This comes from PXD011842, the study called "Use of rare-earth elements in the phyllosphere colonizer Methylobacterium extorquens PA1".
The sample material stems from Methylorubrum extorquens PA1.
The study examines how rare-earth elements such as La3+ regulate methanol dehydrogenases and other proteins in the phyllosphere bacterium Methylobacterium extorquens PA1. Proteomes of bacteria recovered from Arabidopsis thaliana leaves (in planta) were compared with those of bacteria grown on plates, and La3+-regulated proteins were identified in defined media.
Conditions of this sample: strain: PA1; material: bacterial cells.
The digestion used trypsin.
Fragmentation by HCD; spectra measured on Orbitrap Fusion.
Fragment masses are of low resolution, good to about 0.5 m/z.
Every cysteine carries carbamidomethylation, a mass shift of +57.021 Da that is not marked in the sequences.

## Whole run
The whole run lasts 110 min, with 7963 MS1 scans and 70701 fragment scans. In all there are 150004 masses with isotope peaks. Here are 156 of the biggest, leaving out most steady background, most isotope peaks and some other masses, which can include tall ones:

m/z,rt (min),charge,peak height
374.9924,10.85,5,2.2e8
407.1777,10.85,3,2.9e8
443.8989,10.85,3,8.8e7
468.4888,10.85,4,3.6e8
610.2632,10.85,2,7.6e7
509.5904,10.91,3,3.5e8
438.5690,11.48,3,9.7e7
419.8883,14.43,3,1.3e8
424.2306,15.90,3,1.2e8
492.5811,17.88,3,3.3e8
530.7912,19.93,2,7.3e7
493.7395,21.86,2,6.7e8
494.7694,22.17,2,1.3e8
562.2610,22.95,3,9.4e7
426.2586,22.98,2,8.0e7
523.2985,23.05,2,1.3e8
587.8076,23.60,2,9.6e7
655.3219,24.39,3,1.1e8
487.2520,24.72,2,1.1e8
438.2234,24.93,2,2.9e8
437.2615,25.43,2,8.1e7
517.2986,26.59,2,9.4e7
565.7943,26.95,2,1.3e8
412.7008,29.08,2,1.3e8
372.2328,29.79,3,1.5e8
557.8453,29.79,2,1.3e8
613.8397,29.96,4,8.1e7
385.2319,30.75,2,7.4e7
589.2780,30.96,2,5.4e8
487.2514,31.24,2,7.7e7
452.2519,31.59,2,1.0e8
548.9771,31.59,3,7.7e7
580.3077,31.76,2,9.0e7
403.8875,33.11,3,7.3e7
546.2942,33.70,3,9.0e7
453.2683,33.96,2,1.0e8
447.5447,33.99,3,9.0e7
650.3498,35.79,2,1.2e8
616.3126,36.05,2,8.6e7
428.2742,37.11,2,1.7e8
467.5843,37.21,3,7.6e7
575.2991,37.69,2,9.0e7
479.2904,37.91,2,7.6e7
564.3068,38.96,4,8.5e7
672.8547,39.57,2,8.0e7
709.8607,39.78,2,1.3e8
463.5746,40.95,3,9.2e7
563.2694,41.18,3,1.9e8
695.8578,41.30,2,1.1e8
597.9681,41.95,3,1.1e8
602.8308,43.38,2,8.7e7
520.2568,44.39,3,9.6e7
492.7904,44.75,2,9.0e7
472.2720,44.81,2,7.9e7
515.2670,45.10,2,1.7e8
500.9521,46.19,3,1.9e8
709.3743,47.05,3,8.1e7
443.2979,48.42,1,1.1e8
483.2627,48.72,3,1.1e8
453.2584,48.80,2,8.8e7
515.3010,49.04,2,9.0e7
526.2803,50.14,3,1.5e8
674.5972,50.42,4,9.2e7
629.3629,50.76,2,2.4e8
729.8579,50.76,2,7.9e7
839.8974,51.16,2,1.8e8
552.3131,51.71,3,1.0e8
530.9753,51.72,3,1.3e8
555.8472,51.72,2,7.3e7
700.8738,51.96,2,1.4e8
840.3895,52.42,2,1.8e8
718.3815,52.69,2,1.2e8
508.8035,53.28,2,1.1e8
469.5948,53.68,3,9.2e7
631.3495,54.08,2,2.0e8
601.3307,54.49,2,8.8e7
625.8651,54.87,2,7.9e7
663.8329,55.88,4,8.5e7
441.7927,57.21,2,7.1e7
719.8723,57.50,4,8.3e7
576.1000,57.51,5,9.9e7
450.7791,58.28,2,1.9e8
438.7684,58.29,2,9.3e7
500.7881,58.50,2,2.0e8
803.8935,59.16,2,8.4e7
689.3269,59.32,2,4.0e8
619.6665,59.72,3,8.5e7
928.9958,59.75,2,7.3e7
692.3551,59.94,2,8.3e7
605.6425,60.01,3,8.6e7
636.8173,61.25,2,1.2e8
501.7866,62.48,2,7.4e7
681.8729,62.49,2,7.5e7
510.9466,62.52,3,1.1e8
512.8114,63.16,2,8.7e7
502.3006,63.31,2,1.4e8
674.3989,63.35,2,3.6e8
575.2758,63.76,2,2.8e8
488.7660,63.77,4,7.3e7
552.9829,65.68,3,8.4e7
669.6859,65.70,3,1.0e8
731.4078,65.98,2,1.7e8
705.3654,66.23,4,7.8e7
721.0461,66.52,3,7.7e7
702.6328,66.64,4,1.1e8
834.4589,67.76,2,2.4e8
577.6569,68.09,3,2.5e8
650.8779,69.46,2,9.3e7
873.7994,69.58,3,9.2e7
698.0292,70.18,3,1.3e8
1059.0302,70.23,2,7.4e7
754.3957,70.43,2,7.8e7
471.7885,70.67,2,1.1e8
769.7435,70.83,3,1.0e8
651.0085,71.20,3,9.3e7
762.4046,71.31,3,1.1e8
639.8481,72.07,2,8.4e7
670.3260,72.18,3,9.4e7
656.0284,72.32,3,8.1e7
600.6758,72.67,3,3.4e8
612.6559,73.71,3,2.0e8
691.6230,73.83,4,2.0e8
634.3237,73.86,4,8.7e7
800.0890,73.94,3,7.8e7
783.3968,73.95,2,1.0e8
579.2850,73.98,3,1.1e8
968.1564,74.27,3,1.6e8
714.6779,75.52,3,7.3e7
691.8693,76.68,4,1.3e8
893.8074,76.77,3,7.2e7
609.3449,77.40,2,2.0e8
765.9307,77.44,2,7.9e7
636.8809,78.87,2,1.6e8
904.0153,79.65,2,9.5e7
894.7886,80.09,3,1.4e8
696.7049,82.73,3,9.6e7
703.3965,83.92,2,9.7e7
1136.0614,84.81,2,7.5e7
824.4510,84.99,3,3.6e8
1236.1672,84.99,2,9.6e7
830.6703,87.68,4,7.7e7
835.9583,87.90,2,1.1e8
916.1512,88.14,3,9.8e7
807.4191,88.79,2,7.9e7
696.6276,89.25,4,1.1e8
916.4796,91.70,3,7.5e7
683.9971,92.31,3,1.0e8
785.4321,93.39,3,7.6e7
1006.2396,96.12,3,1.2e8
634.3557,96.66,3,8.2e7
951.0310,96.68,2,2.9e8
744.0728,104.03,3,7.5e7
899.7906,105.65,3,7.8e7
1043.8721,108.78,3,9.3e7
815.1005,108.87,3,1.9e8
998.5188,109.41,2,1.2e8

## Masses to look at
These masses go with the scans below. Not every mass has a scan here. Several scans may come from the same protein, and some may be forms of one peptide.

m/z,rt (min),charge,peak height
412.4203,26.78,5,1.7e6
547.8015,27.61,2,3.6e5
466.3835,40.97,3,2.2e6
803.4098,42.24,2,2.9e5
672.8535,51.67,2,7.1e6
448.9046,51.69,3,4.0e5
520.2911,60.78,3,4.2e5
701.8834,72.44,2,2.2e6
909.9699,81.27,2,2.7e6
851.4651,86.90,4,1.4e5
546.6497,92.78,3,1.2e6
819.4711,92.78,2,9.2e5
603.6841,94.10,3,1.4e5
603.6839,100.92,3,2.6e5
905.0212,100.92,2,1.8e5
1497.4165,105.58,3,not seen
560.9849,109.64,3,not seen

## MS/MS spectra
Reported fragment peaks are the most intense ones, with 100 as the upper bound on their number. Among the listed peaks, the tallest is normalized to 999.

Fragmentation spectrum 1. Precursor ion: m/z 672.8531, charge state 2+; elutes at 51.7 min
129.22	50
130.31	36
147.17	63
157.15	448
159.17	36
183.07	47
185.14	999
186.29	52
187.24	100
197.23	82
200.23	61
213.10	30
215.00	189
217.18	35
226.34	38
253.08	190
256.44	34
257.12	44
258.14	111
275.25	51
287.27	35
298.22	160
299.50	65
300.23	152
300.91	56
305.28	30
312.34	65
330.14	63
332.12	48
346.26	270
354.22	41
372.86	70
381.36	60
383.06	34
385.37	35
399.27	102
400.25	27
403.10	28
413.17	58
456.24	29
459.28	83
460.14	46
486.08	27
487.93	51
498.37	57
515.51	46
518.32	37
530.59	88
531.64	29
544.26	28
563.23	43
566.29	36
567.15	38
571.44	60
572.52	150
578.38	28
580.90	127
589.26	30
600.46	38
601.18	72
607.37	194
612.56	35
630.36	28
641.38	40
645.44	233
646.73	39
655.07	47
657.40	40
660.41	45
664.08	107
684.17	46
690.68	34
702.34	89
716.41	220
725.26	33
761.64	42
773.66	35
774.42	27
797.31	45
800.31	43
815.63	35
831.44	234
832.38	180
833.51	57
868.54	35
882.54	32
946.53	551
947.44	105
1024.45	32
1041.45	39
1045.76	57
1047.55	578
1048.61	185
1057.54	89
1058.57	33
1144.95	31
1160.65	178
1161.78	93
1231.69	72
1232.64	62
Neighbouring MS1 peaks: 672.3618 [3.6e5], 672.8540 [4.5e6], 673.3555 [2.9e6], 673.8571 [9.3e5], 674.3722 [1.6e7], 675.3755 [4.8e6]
Ranking:
* IALTDDADAIAQK (0.99)
Annotation:
147.17: y1
275.25: y2
346.26: y3
459.28: y4
645.44: y6
716.41: y7
831.44: y8
946.53: y9
1047.55: y10
1160.65: y11
580.90: y11++
1231.69: y12
185.14: b2
298.22: b3
399.27: b4
258.14: y2-NH3
607.37: y12-H2O++
381.36: b4-H2O
797.31: b8-H2O
157.15: a2
664.08: p-H2O++
400.25: b4 isotope
947.44: y9 isotope
1048.61: y10 isotope
1161.78: y11 isotope
1232.64: y12 isotope

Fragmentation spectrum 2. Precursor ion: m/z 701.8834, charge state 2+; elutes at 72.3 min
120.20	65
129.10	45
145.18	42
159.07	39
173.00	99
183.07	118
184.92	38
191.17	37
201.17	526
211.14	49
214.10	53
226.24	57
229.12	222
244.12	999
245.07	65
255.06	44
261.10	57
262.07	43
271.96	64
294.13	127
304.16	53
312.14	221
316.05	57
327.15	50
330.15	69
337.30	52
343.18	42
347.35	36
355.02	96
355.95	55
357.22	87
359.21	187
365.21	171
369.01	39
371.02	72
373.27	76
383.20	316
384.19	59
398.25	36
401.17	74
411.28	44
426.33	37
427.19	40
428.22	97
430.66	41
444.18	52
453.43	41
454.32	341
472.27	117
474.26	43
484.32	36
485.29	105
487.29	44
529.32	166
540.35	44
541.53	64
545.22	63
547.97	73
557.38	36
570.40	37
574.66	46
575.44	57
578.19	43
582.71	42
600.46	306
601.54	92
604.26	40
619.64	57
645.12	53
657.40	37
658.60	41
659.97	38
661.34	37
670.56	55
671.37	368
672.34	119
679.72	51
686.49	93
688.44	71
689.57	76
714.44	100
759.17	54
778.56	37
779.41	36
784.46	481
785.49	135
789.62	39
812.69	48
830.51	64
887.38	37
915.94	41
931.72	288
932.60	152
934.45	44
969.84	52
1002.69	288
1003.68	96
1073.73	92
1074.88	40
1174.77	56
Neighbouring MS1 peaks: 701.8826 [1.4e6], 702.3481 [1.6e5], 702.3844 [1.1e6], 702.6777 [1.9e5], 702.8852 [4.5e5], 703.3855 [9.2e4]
Ranking:
* EVTAAFLAAGIDPK (0.99)
Annotation:
244.12: y2
359.21: y3
529.32: y5
600.46: y6
671.37: y7
784.46: y8
1002.69: y10
1073.73: y11
229.12: b2
330.15: b3
401.17: b4
129.10: y1-H2O
226.24: y2-H2O
211.14: b2-H2O
312.14: b3-H2O
383.20: b4-H2O
714.44: b7-H2O
201.17: a2
373.27: a4
444.18: a5
454.32: b5-H2O or y4-H2O
472.27: b5 or y4
120.20: imm(F)
384.19: b4-H2O isotope
601.54: y6 isotope
672.34: y7 isotope
785.49: y8 isotope
1003.68: y10 isotope
1074.88: y11 isotope

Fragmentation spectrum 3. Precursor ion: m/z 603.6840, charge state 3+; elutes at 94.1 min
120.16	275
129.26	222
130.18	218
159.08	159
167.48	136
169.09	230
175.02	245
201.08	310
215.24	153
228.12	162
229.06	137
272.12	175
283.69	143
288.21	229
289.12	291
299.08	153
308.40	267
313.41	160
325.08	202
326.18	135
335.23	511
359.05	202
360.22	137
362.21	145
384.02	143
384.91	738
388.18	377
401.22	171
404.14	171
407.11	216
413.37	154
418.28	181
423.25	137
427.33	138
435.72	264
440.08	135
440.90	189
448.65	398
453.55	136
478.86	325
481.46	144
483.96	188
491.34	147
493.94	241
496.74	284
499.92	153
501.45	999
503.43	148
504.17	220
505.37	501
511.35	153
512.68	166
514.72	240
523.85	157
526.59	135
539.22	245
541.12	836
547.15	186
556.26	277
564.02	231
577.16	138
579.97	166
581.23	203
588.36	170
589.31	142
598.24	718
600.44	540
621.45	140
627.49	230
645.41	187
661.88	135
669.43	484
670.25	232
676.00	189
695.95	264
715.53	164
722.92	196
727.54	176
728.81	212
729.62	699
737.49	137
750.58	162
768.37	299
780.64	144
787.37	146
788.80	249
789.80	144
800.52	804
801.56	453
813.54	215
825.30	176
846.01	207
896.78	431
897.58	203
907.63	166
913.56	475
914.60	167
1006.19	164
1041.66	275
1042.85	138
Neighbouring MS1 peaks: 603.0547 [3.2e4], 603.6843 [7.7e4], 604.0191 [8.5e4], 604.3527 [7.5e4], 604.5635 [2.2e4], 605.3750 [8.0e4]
Ranking: unidentified

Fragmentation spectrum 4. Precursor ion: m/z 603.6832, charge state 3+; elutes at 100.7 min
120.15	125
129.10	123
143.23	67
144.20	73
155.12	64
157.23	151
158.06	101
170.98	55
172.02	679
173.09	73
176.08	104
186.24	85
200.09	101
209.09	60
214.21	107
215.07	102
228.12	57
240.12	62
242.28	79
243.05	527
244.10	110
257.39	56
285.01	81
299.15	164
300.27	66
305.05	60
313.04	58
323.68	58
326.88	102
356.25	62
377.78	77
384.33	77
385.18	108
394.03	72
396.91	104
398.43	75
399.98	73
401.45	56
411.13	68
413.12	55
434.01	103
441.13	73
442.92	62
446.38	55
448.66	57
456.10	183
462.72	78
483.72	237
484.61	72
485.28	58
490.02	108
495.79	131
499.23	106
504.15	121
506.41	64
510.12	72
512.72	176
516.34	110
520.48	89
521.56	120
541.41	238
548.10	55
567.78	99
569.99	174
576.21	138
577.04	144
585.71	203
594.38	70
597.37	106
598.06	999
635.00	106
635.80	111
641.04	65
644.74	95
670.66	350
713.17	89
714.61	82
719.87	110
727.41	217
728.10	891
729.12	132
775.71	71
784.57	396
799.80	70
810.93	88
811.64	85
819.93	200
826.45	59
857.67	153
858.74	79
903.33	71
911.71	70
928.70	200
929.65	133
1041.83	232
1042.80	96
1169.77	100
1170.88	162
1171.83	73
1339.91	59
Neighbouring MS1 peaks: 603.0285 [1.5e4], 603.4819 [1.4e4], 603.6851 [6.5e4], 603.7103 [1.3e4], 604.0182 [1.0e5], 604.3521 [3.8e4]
Ranking:
* [+43.0058]-GAALNAVQIAEVLVNRK (0.85)
Annotation:
516.34: y4
857.67: y7
928.70: y8
1041.83: y9
521.56: y9++
1169.77: y10
585.71: y10++
635.00: y11++
1339.91: y12
670.66: y12++
727.41: y13++
819.93: y15++
172.02: b2
243.05: b3
356.25: b4
144.20: a2
541.41: b6 or b11++
598.06: p-H2O+++
858.74: y7 isotope
929.65: y8 isotope
1042.80: y9 isotope

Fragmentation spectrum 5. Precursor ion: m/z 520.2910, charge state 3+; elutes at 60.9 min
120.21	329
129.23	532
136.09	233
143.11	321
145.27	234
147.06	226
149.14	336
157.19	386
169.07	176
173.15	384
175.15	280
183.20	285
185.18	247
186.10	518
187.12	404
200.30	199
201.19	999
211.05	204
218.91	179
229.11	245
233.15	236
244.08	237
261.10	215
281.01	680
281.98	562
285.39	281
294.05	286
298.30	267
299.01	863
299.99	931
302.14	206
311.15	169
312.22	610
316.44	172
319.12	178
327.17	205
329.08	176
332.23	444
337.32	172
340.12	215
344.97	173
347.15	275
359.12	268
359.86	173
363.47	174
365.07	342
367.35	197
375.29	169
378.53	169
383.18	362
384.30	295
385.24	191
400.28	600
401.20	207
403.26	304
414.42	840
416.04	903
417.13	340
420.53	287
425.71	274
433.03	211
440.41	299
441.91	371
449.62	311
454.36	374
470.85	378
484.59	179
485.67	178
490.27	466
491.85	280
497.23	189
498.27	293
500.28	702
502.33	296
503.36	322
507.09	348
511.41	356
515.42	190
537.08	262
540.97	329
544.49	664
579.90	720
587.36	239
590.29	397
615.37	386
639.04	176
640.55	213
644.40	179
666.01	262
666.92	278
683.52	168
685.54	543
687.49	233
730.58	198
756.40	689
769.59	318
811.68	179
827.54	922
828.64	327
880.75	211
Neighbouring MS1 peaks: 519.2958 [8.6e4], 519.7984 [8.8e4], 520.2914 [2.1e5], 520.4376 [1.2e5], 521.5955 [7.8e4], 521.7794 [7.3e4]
Compared with scan 2, this peptide measures about 156.10 Da heavier. The peaks in common include that scan's b2. Shifted by that mass: that scan's y2 to 400.28 (y3 here), y3 to 515.42 (y4 here), y5 to 685.54 (y6 here), y6 to 756.40 (y7 here), y7 to 827.54 (y8 here).
Ranking:
* EVTAAFLAAGIDPKR (0.99)
Annotation:
175.15: y1
400.28: y3
515.42: y4
685.54: y6
756.40: y7
827.54: y8
414.42: y8++
470.85: y9++
544.49: y10++
579.90: y11++
615.37: y12++
666.01: y13++
229.11: b2
201.19: a2
302.14: a3
120.21: imm(F)
828.64: y8 isotope

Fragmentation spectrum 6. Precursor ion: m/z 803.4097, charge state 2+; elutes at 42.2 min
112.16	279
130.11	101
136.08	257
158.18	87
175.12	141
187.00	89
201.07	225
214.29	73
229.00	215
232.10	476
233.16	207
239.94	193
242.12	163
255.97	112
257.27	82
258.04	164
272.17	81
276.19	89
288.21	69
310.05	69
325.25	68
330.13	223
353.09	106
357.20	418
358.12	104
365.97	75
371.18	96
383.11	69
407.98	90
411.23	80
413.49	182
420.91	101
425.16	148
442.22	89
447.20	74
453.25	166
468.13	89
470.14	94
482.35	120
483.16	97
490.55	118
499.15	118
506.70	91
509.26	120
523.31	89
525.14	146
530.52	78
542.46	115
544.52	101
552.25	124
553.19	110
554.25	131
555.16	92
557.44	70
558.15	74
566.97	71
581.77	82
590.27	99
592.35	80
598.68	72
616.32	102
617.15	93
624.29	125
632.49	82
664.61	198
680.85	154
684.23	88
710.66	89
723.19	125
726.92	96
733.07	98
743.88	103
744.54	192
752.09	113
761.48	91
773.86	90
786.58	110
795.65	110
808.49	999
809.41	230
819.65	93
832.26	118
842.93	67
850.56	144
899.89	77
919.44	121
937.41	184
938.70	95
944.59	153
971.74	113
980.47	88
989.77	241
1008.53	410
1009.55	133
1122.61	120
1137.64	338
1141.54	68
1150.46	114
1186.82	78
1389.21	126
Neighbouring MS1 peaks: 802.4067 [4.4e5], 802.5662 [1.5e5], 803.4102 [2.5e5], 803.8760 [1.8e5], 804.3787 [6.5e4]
Ranking: unknown

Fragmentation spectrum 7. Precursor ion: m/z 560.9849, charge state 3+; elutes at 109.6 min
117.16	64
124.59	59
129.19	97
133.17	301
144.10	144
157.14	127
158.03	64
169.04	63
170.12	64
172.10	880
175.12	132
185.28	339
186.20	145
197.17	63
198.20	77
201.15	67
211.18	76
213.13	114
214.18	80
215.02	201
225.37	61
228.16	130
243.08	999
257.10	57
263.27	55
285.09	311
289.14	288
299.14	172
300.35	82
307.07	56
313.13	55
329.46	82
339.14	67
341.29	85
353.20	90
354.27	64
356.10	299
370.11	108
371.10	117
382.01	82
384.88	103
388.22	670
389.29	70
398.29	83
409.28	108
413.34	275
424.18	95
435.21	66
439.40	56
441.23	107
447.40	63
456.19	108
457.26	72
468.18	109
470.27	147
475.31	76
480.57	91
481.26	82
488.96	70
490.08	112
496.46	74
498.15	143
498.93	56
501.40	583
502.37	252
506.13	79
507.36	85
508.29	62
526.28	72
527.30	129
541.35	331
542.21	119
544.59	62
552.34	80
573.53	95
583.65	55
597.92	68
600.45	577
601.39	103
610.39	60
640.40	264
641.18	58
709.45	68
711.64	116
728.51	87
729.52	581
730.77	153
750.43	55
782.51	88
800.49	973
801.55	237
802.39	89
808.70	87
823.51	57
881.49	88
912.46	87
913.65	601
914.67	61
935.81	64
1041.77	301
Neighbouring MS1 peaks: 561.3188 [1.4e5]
Ranking: unknown

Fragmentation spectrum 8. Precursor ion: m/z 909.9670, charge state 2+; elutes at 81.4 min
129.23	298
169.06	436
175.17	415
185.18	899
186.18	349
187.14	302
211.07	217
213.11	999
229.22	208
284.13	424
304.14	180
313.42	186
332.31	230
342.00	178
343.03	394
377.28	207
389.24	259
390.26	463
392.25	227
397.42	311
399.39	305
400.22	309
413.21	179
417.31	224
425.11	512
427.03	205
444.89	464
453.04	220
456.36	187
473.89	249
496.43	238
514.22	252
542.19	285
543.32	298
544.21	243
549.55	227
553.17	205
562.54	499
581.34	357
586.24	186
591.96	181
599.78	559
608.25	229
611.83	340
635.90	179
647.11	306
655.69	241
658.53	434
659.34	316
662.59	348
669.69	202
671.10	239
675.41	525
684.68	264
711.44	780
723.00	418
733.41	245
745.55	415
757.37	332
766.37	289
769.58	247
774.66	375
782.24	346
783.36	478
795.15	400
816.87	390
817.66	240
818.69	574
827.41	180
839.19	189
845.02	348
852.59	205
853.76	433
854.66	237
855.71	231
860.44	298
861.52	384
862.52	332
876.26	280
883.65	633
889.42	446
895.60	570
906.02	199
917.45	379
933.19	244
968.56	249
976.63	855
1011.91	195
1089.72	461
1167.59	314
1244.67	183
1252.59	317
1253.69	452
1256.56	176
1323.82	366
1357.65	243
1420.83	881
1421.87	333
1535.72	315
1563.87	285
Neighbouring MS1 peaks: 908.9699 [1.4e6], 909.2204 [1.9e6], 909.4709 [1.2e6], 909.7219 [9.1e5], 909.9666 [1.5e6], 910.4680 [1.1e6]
Ranking:
* LVADPAYIDSVLGDGASR (0.99)
Annotation:
175.17: y1
390.26: y4
562.54: y6
675.41: y7
774.66: y8
861.52: y9
976.63: y10
1089.72: y11
1252.59: y12
1323.82: y13
662.59: y13++
1420.83: y14
1535.72: y15
853.76: y17++
213.11: b2
284.13: b3
399.39: b4
496.43: b5
549.55: b6-H2O
185.18: a2
1421.87: y14 isotope

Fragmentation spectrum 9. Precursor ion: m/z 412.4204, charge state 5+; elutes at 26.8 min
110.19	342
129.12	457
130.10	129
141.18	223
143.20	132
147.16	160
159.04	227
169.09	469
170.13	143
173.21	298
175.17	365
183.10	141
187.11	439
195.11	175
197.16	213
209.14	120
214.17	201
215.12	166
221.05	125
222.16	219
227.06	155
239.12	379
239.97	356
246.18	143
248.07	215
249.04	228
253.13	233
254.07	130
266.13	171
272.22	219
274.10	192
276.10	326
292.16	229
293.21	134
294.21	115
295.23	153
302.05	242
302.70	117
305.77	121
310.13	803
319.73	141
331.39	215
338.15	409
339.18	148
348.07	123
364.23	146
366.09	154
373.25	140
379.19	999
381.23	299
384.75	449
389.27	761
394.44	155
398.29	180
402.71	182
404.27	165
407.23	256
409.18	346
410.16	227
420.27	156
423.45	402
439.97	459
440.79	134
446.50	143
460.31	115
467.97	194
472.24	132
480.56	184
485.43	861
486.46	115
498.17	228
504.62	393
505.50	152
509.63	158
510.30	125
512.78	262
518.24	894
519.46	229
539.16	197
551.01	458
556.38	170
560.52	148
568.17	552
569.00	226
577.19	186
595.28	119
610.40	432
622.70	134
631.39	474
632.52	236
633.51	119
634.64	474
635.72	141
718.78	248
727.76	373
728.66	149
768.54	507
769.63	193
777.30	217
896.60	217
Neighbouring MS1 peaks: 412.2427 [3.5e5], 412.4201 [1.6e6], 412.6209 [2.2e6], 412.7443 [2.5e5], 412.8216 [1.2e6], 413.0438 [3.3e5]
Ranking:
* ATHVPVGEDQKQHLELTR (0.99)
Annotation:
175.17: y1
276.10: y2
389.27: y3
631.39: y5
768.54: y6
896.60: y7
634.64: y10++
423.45: y10+++
727.76: y12++
485.43: y12+++
551.01: y14+++
310.13: b3
292.16: b3-H2O
518.24: y4 or b10++
110.19: imm(H)
632.52: y5 isotope
769.63: y6 isotope

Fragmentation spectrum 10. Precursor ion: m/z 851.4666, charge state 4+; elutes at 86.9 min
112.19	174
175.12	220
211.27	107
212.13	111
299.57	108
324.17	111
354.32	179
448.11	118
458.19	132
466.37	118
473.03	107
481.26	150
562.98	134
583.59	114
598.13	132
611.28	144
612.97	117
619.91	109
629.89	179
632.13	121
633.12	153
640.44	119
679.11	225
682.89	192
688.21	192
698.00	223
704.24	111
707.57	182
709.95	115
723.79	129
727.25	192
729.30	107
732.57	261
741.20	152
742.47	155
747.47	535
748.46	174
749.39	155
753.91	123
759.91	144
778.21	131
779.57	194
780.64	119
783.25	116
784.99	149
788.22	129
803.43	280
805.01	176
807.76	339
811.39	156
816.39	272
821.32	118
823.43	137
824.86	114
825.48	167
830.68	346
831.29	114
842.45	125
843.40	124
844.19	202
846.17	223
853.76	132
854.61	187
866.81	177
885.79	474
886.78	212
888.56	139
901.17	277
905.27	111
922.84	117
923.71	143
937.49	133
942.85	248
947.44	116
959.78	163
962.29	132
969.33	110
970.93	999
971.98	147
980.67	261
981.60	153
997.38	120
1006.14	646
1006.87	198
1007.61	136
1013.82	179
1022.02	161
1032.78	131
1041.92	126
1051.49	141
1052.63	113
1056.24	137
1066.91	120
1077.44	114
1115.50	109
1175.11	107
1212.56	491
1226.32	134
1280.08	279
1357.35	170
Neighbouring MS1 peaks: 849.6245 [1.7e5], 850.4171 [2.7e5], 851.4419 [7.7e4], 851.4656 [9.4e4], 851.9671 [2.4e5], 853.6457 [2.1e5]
Ranking:
* KAKTDPEPLPSEVAGLAGRPEADNLVGIFAALR (0.99)
Annotation:
175.12: y1
747.47: y7
885.79: y17++
970.93: y19++
1006.14: y20++
1212.56: y24++
980.67: b9
732.57: b14++
1357.35: b27++
959.78: b19++ or y9
748.46: y7 isotope
981.60: b9 isotope

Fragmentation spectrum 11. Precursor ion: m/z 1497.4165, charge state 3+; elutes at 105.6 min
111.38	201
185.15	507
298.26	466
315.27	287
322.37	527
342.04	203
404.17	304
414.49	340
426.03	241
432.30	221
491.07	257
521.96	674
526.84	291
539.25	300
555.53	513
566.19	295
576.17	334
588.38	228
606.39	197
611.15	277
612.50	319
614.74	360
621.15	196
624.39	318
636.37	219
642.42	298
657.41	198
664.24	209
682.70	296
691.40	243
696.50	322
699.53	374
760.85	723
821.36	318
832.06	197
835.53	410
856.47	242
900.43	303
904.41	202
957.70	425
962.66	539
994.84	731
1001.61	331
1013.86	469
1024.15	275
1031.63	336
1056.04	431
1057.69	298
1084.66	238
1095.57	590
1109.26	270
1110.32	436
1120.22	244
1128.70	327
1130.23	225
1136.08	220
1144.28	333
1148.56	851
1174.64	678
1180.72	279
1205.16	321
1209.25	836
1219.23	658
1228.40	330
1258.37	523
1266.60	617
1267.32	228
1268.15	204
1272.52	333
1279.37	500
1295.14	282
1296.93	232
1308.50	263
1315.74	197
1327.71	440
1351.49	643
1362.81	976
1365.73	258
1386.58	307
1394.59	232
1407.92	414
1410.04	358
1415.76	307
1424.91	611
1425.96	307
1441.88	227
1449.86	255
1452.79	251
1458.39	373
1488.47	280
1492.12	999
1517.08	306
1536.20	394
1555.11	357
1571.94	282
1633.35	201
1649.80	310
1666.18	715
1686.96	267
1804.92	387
Ranking: unassigned

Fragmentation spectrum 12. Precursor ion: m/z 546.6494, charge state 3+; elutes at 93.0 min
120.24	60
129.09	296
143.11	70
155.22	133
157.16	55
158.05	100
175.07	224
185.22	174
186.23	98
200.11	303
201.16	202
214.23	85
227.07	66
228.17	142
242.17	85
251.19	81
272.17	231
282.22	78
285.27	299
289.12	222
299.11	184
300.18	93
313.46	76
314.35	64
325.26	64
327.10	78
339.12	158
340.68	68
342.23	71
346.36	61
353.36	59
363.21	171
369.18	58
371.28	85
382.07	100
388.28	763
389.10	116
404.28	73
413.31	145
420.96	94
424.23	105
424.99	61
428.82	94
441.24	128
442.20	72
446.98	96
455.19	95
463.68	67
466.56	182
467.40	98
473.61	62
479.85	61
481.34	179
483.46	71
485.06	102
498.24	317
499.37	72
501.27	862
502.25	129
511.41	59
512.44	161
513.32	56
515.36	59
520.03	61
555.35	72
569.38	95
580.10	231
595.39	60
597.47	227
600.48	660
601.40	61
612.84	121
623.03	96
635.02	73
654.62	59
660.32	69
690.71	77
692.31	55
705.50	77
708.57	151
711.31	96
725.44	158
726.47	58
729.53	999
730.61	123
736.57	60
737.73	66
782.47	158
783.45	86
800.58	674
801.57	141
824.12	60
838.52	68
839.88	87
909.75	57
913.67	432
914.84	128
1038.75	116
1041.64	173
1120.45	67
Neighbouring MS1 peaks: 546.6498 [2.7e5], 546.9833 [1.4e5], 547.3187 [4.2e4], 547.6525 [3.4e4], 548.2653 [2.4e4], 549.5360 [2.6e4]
Ranking:
* GAALNAVQIAEVLVNR (0.99)
Annotation:
175.07: y1
289.12: y2
388.28: y3
501.27: y4
251.19: y4++
600.48: y5
729.53: y6
800.58: y7
913.67: y8
1041.64: y9
129.09: b2
200.11: b3
498.24: b6
725.44: b8
363.21: b8++
838.52: b9
909.75: b10
455.19: b10++
1038.75: b11
520.03: b11++
158.05: y1-NH3
272.17: y2-NH3
371.28: y3-NH3
481.34: b6-NH3
285.27: a4
569.38: b12++ or a7
597.47: b7 or y11-H2O++
389.10: y3 isotope
499.37: b6 isotope
502.25: y4 isotope
601.40: y5 isotope
726.47: b8 isotope
730.61: y6 isotope
801.57: y7 isotope
914.84: y8 isotope

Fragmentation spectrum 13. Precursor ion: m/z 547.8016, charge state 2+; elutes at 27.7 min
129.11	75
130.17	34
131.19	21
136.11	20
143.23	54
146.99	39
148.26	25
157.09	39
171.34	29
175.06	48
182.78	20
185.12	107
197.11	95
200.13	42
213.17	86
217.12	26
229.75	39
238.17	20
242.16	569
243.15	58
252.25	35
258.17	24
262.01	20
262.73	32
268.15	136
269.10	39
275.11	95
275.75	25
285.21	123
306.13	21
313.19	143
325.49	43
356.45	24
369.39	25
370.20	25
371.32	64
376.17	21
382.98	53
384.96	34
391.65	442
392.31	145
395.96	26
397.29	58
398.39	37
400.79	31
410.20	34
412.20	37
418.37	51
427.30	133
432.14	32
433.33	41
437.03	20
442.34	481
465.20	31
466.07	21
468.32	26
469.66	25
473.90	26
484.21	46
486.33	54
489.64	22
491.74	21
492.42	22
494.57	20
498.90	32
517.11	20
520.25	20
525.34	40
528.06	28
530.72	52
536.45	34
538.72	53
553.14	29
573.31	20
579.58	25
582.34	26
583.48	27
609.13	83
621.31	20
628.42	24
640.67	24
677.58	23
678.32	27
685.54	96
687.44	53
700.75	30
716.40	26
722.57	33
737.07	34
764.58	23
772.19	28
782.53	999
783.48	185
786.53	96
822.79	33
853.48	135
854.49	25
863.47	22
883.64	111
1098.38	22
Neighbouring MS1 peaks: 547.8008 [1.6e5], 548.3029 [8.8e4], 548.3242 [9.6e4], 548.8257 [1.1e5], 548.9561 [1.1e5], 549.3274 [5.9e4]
Ranking:
* GALAPGQEPVR (0.99)
Annotation:
371.32: y3
628.42: y5
685.54: y6
782.53: y7
391.65: y7++
853.48: y8
427.30: y8++
129.11: b2
242.16: b3
313.19: b4
410.20: b5
392.31: b5-H2O
285.21: a4
783.48: y7 isotope
854.49: y8 isotope

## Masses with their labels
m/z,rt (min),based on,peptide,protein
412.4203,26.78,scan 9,ATHVPVGEDQKQHLELTR,trpS
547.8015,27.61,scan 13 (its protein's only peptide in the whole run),GALAPGQEPVR,DUF1214 domain-containing protein (A0AAX3WJB7) (rests on one peptide)
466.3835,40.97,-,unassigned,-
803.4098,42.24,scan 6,unassigned,-
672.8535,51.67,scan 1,IALTDDADAIAQK,trpS
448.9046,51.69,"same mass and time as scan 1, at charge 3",IALTDDADAIAQK,trpS
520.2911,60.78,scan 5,EVTAAFLAAGIDPKR,trpS
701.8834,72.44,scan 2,EVTAAFLAAGIDPK,trpS
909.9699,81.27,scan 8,LVADPAYIDSVLGDGASR,trpS
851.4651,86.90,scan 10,KAKTDPEPLPSEVAGLAGRPEADNLVGIFAALR,trpS
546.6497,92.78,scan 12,GAALNAVQIAEVLVNR,asd
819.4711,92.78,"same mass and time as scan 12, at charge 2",GAALNAVQIAEVLVNR,asd
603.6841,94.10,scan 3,unassigned,-
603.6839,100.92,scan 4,[+43.0058]-GAALNAVQIAEVLVNRK,asd
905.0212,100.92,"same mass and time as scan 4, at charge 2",[+43.0058]-GAALNAVQIAEVLVNRK,asd
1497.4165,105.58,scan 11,unassigned,-
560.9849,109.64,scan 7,unassigned,-

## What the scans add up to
- Scans 1, 2, 5, 8, 9 and 10: 6 peptides of Tryptophan--tRNA ligase (trpS, B7KZ02, Methylorubrum extorquens). These scans cover residues 65-79, 144-161, 220-232, 235-267 and 308-325 of its 353 residues.
- Scans 4 and 12: 2 peptides of Aspartate-semialdehyde dehydrogenase (asd, B7KQK4, Methylorubrum extorquens). These scans cover residues 319-335 of its 344 residues.